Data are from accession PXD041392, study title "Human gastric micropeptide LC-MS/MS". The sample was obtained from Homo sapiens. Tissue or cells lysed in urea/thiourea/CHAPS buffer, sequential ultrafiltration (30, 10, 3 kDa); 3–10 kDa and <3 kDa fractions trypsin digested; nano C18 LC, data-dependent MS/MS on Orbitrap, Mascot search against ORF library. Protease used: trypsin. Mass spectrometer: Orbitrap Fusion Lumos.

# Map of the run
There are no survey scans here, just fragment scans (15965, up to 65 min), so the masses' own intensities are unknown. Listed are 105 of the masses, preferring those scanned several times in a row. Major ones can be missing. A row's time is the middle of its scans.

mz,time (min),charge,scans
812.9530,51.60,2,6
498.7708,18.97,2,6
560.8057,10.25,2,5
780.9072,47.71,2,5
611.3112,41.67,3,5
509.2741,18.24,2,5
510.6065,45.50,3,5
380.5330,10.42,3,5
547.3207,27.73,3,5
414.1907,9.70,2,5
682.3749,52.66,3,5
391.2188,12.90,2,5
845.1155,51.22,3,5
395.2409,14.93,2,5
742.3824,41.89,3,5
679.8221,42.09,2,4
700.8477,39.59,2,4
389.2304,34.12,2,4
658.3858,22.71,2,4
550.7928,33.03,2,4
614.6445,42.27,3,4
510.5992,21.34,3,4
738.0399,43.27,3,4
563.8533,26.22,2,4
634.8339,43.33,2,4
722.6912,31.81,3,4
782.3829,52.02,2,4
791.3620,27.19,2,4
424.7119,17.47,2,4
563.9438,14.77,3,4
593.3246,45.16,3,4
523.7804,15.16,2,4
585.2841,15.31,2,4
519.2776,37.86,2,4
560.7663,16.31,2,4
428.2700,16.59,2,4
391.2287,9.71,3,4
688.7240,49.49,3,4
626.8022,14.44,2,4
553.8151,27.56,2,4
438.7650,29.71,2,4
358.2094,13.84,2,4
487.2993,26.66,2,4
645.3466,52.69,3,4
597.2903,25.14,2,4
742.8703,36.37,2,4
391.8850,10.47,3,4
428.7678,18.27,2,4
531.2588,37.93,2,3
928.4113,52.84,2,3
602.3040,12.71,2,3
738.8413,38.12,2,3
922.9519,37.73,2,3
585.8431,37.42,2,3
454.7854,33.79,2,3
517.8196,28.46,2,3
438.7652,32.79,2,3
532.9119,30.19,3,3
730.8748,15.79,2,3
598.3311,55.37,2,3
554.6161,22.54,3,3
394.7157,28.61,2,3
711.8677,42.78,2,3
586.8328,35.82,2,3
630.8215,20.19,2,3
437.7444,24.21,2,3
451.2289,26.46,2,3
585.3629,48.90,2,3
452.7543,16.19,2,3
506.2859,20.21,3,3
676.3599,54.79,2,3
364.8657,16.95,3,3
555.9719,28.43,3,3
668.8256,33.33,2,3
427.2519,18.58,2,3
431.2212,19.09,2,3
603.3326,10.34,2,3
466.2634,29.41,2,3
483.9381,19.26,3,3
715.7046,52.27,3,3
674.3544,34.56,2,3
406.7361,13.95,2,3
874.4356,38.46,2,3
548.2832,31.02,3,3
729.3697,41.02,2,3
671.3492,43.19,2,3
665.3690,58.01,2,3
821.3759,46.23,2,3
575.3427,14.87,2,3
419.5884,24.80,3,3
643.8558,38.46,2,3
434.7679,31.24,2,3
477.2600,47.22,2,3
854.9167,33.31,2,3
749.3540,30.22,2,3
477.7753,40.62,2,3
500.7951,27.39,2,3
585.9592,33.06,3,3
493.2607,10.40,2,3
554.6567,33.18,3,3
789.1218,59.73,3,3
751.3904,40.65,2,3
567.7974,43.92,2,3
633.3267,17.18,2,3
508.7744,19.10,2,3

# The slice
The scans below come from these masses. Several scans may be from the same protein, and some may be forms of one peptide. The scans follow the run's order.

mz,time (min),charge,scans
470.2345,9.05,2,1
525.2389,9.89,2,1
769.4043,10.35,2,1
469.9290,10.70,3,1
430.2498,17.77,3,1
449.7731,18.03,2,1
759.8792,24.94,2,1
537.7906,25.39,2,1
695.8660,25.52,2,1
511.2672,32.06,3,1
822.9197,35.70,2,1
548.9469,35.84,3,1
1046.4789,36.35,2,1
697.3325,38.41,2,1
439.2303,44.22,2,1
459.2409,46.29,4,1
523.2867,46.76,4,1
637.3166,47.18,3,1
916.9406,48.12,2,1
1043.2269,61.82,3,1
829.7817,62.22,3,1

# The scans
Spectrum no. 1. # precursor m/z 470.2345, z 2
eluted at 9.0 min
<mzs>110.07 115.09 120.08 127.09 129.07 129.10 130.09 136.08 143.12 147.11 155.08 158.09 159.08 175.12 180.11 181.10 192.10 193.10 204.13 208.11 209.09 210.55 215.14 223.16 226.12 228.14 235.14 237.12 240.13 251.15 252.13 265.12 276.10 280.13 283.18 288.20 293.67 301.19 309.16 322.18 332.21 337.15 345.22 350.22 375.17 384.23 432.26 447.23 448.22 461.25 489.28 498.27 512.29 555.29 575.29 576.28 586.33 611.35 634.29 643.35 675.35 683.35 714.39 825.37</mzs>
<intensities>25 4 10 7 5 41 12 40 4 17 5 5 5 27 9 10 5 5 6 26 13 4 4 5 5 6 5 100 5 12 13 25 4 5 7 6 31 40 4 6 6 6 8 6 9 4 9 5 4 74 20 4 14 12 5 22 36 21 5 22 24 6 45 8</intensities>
Matches:
1) TYVGAM[+15.9949]PGK, secure
From: Lon protease homolog, mitochondrial (LONP1, P36776)
Assigned peaks:
129.10,y1-H2O+
130.09,y1-NH3+
136.08,immonium Y
147.11,y1+
204.13,y2+
228.14,int VGA
237.12,a2+
265.12,b2+
276.10,int GAM[+15.9949]
280.13,y6-NH3++
283.18,y3-H2O+
301.19,y3+
375.17,int VGAM[+15.9949]
384.23,y4-CH4SO+
448.22,y4+
512.29,y6-CH4SO+
576.28,y6+
611.35,y7-CH4SO+
675.35,y7+

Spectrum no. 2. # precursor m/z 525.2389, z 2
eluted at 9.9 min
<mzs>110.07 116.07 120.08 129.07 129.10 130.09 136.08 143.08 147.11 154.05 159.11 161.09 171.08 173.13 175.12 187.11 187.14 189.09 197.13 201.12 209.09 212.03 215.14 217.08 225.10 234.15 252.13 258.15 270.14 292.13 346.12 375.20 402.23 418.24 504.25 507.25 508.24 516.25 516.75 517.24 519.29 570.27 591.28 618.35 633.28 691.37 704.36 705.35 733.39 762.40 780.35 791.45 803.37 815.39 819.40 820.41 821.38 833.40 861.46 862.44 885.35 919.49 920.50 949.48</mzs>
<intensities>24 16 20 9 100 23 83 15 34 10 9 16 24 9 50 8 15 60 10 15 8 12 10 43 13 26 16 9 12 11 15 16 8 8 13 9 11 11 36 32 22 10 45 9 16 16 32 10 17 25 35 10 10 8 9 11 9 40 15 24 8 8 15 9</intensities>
Matches:
1) SEELSEAER, probable
From: Cytoglobin (CYGB, Q8WWM9)
Assigned peaks:
175.12,y1+
189.09,a2+
217.08,b2+
346.12,b3+
375.20,y3+
504.25,y4+
591.28,y5+
704.36,y6+
815.39,y7-H2O+
833.40,y7+

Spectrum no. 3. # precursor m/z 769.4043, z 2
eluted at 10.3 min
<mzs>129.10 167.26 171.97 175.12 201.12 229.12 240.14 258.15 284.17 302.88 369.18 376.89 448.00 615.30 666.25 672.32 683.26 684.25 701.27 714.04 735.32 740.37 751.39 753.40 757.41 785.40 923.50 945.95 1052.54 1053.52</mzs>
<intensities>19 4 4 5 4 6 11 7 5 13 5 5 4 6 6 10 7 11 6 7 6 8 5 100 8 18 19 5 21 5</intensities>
Matches:
1) VEEKEGIPPQQQR, secure
From: Ubiquitin-like protein NEDD8 (NEDD8, Q15843)
Assigned peaks:
175.12,y1+
201.12,a2+
229.12,b2+
240.14,int EK-H2O
258.15,int EK
615.30,b5+
672.32,b6+
753.40,y6+
757.41,a7+
785.40,b7+
923.50,y8+
1052.54,y9+

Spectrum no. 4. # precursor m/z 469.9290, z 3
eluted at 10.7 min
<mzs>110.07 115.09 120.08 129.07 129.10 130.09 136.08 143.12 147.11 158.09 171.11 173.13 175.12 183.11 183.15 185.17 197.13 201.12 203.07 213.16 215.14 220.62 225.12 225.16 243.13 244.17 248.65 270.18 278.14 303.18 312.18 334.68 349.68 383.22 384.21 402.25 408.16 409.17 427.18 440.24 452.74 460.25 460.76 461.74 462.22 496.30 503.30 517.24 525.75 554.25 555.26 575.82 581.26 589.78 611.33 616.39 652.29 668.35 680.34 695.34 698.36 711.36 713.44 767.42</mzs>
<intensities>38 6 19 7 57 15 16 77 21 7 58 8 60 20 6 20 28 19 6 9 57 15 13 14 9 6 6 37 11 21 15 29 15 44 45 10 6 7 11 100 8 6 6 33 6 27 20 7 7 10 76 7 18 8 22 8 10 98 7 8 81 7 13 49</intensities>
Matches:
1) GSLHGDKPLTINR, probable
From: Pro-interleukin-16 (IL16, Q14005)
Assigned peaks:
110.07,immonium H
158.09,y1-NH3+
175.12,y1+
402.25,y3+
503.30,y4+
575.82,y10++
616.39,y5+
695.34,b7+
713.44,y6+

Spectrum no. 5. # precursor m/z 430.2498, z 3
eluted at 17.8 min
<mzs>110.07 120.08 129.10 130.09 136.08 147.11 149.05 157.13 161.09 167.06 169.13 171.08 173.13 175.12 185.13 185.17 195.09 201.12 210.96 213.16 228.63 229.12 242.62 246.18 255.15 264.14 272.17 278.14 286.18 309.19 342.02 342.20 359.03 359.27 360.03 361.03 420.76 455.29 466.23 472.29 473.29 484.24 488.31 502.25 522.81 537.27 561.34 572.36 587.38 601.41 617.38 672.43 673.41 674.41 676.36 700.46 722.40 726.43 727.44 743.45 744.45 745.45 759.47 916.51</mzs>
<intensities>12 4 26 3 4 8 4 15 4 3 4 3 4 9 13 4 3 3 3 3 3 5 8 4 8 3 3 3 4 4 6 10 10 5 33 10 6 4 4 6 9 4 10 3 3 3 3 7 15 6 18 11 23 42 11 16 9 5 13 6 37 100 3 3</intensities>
Matches:
1) LSATESIVEIVK, probable
From: Eukaryotic translation initiation factor 4 gamma 3 (EIF4G3, O43432)
Assigned peaks:
129.10,y1-H2O+
130.09,y1-NH3+
147.11,y1+
173.13,a2+
201.12,b2+
246.18,y2+
359.27,y3+
484.24,b5-H2O+
488.31,y4+
502.25,b5+
587.38,y5+
700.46,y6+

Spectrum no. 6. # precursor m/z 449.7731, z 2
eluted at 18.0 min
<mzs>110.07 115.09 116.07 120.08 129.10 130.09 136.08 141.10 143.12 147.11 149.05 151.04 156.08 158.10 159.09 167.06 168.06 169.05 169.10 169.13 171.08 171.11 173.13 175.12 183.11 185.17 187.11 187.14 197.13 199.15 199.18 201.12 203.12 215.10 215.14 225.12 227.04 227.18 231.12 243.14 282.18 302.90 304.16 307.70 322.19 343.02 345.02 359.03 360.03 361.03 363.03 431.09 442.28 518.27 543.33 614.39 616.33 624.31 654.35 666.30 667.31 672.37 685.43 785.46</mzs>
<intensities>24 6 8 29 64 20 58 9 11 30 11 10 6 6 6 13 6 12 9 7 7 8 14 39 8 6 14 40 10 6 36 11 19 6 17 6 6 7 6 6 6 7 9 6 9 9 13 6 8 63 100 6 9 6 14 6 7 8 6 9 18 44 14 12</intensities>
Matches:
1) IIETPGIR, probable
From: Leucine-rich PPR motif-containing protein, mitochondrial (LRPPRC, P42704)
Assigned peaks:
175.12,y1+
199.18,a2+
227.18,b2+
442.28,y4+
543.33,y5+
672.37,y6+
785.46,y7+

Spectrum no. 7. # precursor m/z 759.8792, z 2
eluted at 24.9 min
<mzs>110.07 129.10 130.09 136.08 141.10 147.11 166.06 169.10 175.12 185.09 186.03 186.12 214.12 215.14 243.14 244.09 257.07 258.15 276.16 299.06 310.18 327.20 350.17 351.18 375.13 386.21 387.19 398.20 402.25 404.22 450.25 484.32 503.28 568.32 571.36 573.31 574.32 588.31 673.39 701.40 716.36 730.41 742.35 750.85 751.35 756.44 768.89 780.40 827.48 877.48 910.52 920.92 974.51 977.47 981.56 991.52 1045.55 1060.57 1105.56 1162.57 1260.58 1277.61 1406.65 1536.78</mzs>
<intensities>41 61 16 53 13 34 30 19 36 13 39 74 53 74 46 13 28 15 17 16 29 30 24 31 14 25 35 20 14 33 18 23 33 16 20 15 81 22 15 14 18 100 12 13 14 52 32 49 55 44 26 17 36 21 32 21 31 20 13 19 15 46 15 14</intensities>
Matches:
1) VDAGMAM[+15.9949]AGQSPVLR, probable
From: Polypyrimidine tract-binding protein 1 (PTBP1, P26599)
Assigned peaks:
175.12,y1+
258.15,a3+
484.32,y4+
571.36,y5+
751.35,prec-NH3++
756.44,y7+
827.48,y8+
910.52,y9-CH4SO+
974.51,y9+
981.56,y10-CH4SO+
1045.55,y10+

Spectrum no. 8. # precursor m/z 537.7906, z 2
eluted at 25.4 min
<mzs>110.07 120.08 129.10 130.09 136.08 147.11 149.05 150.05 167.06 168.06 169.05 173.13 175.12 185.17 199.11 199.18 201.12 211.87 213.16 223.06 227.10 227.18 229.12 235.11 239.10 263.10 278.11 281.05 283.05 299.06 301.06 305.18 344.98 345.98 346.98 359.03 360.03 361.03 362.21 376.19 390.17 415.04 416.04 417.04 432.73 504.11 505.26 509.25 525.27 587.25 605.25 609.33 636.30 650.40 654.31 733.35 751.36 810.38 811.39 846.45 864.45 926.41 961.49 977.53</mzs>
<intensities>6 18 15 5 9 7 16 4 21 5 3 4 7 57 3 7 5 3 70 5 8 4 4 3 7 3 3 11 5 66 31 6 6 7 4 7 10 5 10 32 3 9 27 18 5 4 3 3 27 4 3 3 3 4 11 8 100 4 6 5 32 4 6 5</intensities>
Matches:
1) IDELDAIGTK, outside chance
2) IDEIDAIGTK, outside chance
Mass alone cannot separate the I and L versions.
From: 26S proteasome regulatory subunit 6A (PSMC3, P17980) (or a close relative), if the peptide is right
Assigned peaks for the leading candidate:
129.10,y1-H2O+
130.09,y1-NH3+
147.11,y1+
201.12,a2+
229.12,b2+
305.18,y3+
846.45,y8+
961.49,y9+

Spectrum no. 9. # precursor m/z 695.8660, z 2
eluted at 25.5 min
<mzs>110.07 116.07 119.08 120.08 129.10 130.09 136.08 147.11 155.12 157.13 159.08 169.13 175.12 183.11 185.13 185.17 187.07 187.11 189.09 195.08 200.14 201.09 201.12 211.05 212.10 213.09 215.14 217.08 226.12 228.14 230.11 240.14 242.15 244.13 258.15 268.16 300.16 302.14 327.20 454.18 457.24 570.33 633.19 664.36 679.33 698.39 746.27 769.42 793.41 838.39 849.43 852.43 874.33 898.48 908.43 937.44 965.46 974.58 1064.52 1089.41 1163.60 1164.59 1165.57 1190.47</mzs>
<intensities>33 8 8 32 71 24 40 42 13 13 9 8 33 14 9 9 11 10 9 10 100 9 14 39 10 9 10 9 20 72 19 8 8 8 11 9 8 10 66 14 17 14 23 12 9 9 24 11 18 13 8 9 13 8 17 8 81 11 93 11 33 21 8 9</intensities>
Matches:
1) NLVVGDETTSSLR, secure
From: Collagen alpha-1(XIV) chain (COL14A1, Q05707)
Assigned peaks:
175.12,y1+
200.14,a2+
228.14,b2+
327.20,b3+
664.36,y6+
793.41,y7+
908.43,y8+
965.46,y9+
1064.52,y10+
1163.60,y11+

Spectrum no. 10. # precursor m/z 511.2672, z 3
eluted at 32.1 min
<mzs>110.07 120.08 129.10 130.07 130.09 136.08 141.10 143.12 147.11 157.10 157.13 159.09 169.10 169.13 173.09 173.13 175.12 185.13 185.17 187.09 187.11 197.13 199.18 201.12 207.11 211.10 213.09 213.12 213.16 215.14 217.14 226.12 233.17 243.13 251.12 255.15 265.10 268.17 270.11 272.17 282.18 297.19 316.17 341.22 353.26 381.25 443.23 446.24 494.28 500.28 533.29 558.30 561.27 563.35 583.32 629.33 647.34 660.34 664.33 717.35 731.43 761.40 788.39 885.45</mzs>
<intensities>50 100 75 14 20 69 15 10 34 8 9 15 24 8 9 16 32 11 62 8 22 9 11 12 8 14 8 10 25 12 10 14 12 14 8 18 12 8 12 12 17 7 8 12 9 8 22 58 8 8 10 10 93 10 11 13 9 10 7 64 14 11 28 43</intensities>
Matches:
1) VIEASFPAGVDSSPR, secure
From: Carbonic anhydrase 9 (CA9, Q16790)
Assigned peaks:
120.08,immonium F
129.10,int GV-CO
141.10,int PA-CO
157.10,int GV
169.10,int PA
175.12,y1+
185.17,a2+
213.16,b2+
215.14,int IE-CO
226.12,int PAG
243.13,int IE
255.15,y2-NH3+
272.17,y2+
316.17,int FPA
443.23,y9++
446.24,y4+
500.28,b5+
561.27,y5+
629.33,b6-H2O+
647.34,b6+
660.34,y6+
717.35,y7+
788.39,y8+
885.45,y9+

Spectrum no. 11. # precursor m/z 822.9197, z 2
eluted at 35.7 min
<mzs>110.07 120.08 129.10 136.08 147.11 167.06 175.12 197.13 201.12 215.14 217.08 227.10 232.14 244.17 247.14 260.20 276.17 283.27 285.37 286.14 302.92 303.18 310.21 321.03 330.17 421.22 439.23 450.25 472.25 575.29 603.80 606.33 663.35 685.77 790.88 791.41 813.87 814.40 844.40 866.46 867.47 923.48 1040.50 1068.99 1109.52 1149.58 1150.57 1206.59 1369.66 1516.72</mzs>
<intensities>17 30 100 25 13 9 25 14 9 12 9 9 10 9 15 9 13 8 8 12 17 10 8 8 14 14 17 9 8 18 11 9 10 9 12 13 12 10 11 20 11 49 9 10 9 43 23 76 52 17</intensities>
Matches:
1) KFYGPEGPYGVFAGR, secure
From: Membrane-associated progesterone receptor component 1 (PGRMC1, O00264)
Assigned peaks:
120.08,immonium F
136.08,immonium Y
175.12,y1+
227.10,int PE
232.14,y2+
247.14,int VF
276.17,b2+
303.18,y3+
421.22,b3-H2O+
439.23,b3+
450.25,y4+
575.29,y11++
603.80,y12++
606.33,y6+
814.40,prec-NH3++
866.46,y8+
923.48,y9+
1149.58,y11+
1206.59,y12+
1369.66,y13+
1516.72,y14+

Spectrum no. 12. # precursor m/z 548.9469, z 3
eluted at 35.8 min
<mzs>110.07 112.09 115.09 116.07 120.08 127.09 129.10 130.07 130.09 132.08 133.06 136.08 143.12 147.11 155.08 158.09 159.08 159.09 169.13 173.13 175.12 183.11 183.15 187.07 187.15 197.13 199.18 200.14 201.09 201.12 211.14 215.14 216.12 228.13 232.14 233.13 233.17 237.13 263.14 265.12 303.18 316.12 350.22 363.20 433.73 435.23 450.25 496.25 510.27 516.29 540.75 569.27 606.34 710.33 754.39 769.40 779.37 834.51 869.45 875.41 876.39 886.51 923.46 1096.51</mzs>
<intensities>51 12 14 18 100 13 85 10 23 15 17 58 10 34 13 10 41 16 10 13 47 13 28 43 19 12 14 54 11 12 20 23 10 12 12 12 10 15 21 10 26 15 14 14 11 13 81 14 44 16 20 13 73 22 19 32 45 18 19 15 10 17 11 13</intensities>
Same neutral mass as scan 11, in a different charge state and at about the same time. Recurring here: that scan's y1+, y2+, y3+, y4+ and y6+.
Matches:
1) KFYGPEGPYGVFAGR, secure
From: Membrane-associated progesterone receptor component 1 (PGRMC1, O00264)
Assigned peaks:
112.09,immonium R-NH3
120.08,immonium F
136.08,immonium Y
158.09,y1-NH3+
175.12,y1+
232.14,y2+
303.18,y3+
433.73,y8++
450.25,y4+
496.25,b4+
606.34,y6+
769.40,y7+
779.37,b7+
1096.51,b10+

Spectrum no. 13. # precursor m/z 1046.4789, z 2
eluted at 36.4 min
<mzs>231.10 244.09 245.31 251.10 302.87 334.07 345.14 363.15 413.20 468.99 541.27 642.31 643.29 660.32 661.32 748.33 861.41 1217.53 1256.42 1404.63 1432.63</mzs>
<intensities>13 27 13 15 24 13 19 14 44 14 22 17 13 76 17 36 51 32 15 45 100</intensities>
Matches:
1) [+42.0106]-M[+15.9949]FQAAERPQEWAMEGPR, uncertain
From: NF-kappa-B inhibitor alpha (NFKBIA, P25963), if the peptide is right
Assigned peaks:
642.31,y6-H2O+
643.29,y6-NH3+
660.32,y6+
1404.63,a11+
1432.63,b11+

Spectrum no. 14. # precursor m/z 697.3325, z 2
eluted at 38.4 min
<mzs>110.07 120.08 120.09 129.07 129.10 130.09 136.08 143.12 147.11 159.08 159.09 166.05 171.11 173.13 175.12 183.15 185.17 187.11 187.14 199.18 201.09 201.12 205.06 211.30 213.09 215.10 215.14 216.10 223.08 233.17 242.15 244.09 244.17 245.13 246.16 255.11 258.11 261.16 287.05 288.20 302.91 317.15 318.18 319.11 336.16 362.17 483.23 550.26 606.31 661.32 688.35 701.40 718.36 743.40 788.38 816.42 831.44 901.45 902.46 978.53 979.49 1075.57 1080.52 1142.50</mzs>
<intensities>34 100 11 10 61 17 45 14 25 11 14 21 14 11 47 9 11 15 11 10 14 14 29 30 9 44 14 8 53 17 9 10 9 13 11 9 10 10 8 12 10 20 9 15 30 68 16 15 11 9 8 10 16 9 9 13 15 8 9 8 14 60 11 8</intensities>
Matches:
1) M[+15.9949]GNPFLTQWQR, uncertain
From: Beta-adrenergic receptor kinase 1 (GRK2, P25098), if the peptide is right
Assigned peaks:
120.08,immonium F
159.09,immonium W
175.12,y1+
205.06,b2+
255.11,b3-CH4SO+
319.11,b3+
718.36,y5+
831.44,y6+
978.53,y7+
1075.57,y8+

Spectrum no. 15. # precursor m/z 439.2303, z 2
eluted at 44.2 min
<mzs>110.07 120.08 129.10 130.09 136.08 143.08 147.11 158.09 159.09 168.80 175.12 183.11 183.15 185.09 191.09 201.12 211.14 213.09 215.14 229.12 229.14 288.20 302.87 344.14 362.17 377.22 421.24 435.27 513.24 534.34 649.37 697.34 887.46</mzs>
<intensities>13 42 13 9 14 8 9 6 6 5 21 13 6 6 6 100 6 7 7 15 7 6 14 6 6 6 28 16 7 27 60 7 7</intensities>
Matches: no confident match

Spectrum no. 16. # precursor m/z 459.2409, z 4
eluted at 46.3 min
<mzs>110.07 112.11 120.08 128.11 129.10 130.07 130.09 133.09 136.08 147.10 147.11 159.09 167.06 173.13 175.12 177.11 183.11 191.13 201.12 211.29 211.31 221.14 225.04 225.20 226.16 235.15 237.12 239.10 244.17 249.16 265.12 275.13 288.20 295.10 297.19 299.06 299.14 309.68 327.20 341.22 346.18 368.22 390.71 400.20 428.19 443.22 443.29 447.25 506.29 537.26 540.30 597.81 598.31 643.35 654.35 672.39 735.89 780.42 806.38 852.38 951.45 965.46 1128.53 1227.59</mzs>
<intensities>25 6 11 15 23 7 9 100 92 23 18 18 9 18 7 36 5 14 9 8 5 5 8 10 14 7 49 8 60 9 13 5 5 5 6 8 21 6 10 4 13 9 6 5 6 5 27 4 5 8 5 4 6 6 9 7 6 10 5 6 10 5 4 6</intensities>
Matches:
1) VTYYLDWIHHYVPK, secure
From: Tryptase beta-2 (TPSB2, P20231) (or a close relative)
Assigned peaks:
110.07,immonium H
129.10,y1-H2O+
130.09,y1-NH3+
136.08,immonium Y
147.11,y1+
159.09,immonium W
173.13,a2+
183.11,b2-H2O+
201.12,b2+
226.16,y2-H2O+
244.17,y2+
346.18,b3-H2O+
390.71,y6++
447.25,y7++
506.29,y4+
537.26,int HHYV
540.30,y8++
597.81,y9++
643.35,y5+
654.35,y10++
735.89,y11++
780.42,y6+

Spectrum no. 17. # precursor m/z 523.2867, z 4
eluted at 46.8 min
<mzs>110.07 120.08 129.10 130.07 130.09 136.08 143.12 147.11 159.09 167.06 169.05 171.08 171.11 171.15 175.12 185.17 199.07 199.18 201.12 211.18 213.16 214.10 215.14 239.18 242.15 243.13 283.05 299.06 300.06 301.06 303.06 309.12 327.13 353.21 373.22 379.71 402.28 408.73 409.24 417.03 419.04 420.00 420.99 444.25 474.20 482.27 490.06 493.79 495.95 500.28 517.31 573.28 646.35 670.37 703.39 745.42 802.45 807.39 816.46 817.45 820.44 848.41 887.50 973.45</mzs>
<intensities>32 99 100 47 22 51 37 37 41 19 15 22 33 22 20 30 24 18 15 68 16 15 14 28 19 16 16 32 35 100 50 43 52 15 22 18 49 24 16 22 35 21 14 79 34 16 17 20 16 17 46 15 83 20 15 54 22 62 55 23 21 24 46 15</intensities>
Matches:
1) ESQFLKEELVAAVEDVRK, secure
From: Catenin alpha-1 (CTNNA1, P35221)
Assigned peaks:
120.08,immonium F
129.10,y1-H2O+
130.09,y1-NH3+
147.11,y1+
199.07,b2-H2O+
242.15,int VAA
327.13,b3-H2O+
373.22,y6++
402.28,y3+
408.73,y7++
444.25,y8++
474.20,b4-H2O+
493.79,y9++
495.95,y13+++
500.28,int LKEE
517.31,y4+
646.35,y5+
670.37,y12-H2O++
745.42,y6+
816.46,y7+
887.50,y8+

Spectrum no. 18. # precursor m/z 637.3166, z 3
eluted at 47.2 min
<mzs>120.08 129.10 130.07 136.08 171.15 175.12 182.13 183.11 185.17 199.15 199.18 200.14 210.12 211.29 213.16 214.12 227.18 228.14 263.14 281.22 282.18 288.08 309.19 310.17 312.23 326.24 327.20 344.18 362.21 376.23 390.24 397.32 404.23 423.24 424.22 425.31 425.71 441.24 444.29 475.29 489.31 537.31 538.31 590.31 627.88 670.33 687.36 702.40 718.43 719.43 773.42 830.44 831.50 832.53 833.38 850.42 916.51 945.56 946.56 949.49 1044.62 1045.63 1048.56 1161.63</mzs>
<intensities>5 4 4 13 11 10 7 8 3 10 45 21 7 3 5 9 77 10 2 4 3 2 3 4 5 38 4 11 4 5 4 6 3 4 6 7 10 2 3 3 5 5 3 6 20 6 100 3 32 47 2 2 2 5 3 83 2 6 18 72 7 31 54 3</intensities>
Matches: unassigned
Seems to contain ions of: LLVVYPWTQR/2 at m/z 637.87, with y1+ 175.12, b2+ 227.18, b3+ 326.24, b4+ 425.31, y4+ 590.31, y5+ 687.36, y6+ 850.42, y7+ 949.49, y8+ 1048.56, y9+ 1161.63

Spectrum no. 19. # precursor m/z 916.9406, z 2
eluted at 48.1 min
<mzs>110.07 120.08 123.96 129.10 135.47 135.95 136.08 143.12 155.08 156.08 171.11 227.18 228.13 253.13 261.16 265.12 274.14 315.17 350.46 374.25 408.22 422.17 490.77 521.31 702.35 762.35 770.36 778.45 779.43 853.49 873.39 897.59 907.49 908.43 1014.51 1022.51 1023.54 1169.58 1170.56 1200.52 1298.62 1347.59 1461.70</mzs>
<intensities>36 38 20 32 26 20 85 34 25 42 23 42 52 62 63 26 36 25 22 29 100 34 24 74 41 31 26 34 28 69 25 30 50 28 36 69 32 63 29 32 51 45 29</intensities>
Matches:
1) LNSGYEFDEGSIIFNK, secure
From: ATP synthase F(1) complex subunit gamma, mitochondrial (ATP5F1C, P36542)
Assigned peaks:
120.08,immonium F
129.10,y1-H2O+
136.08,immonium Y
227.18,int II
228.13,b2+
261.16,y2+
315.17,b3+
374.25,int IIF
408.22,y3+
422.17,int NSGY
521.31,y4+
778.45,y7+
907.49,y8+
908.43,prec-NH3++
1022.51,y9+
1169.58,y10+
1298.62,y11+
1461.70,y12+

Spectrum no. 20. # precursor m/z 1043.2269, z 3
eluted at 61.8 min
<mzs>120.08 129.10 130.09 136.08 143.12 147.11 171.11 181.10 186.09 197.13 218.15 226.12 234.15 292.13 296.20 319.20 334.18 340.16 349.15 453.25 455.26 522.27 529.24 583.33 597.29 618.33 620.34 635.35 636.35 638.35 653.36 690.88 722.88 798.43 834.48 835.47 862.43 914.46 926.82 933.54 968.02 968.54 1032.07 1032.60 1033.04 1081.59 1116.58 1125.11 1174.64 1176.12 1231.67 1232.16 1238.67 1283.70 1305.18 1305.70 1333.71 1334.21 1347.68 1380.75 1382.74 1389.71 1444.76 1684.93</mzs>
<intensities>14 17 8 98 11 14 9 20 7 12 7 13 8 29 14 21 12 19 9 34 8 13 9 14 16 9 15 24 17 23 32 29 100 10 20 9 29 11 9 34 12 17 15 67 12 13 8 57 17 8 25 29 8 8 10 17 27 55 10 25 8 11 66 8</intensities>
Matches:
1) GLYQGFNVSVQGIIIYRAAYFGIYDTAK, probable
From: ADP/ATP translocase 2 (SLC25A5, P05141)
Assigned peaks:
120.08,immonium F
129.10,y1-H2O+
130.09,y1-NH3+
136.08,immonium Y
143.12,a2+
147.11,y1+
171.11,b2+
218.15,y2+
319.20,y3+
334.18,b3+
349.15,int YQG
597.29,y5+
914.46,y8+
968.02,y17++
1032.07,y18++
1081.59,y19++
1116.58,y20-NH3++
1125.11,y20++
1174.64,y21++
1231.67,y22++
1305.18,y23++
1333.71,y24++
1334.21,y24++ M+1
1347.68,b24++

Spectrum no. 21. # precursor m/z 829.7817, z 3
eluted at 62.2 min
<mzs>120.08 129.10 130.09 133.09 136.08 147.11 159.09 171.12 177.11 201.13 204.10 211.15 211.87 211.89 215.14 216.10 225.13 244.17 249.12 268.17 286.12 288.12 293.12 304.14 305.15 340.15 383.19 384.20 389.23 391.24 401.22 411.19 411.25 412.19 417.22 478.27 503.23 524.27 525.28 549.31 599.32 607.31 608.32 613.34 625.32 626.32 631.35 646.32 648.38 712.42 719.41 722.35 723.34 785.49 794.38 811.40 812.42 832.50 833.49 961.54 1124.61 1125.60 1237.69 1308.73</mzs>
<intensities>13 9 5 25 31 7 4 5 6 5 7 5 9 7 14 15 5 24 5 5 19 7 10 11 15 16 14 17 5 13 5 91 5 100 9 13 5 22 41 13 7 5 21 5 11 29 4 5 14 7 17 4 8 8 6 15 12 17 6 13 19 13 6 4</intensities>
Matches:
1) ATMILTVGGTAYAIYELAVASFPK, secure
From: Cytochrome c oxidase subunit 7A2, mitochondrial (COX7A2, P14406)
Assigned peaks:
120.08,immonium F
129.10,y1-H2O+
130.09,y1-NH3+
136.08,immonium Y
147.11,y1+
216.10,int GGT
244.17,y2+
286.12,b3-H2O+
304.14,b3+
389.23,a4+
391.24,y3+
417.22,b4+
478.27,y4+
549.31,y5+
613.34,b6-H2O+
631.35,b6+
648.38,y6+
712.42,b7-H2O+
719.41,y7+
832.50,y8+
961.54,y9+
1124.61,y10+
1237.69,y11+
1308.73,y12+

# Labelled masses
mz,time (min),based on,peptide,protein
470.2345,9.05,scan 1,TYVGAM[+15.9949]PGK,LONP1
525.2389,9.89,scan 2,SEELSEAER,CYGB
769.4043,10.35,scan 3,VEEKEGIPPQQQR,NEDD8
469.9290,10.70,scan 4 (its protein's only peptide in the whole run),GSLHGDKPLTINR,IL16 (rests on one peptide)
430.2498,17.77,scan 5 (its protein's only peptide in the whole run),LSATESIVEIVK,EIF4G3 (rests on one peptide)
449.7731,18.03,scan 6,IIETPGIR,LRPPRC
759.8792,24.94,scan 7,VDAGMAM[+15.9949]AGQSPVLR,PTBP1
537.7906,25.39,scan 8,IDELDAIGTK (only a guess),"PSMC3 (or a close relative), if the peptide is right"
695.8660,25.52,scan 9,NLVVGDETTSSLR,COL14A1
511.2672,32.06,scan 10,VIEASFPAGVDSSPR,CA9
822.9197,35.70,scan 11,KFYGPEGPYGVFAGR,PGRMC1
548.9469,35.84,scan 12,KFYGPEGPYGVFAGR,PGRMC1
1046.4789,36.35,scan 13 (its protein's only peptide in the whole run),[+42.0106]-M[+15.9949]FQAAERPQEWAMEGPR (uncertain),"NFKBIA, if the peptide is right (rests on one peptide)"
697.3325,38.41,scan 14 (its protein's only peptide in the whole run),M[+15.9949]GNPFLTQWQR (uncertain),"GRK2, if the peptide is right (rests on one peptide)"
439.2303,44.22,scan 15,unlabelled,-
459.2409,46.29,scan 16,VTYYLDWIHHYVPK,TPSB2 (or a close relative)
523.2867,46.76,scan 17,ESQFLKEELVAAVEDVRK,CTNNA1
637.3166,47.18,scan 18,unlabelled,-
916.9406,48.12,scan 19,LNSGYEFDEGSIIFNK,ATP5F1C
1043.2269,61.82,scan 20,GLYQGFNVSVQGIIIYRAAYFGIYDTAK,SLC25A5
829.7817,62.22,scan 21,ATMILTVGGTAYAIYELAVASFPK,COX7A2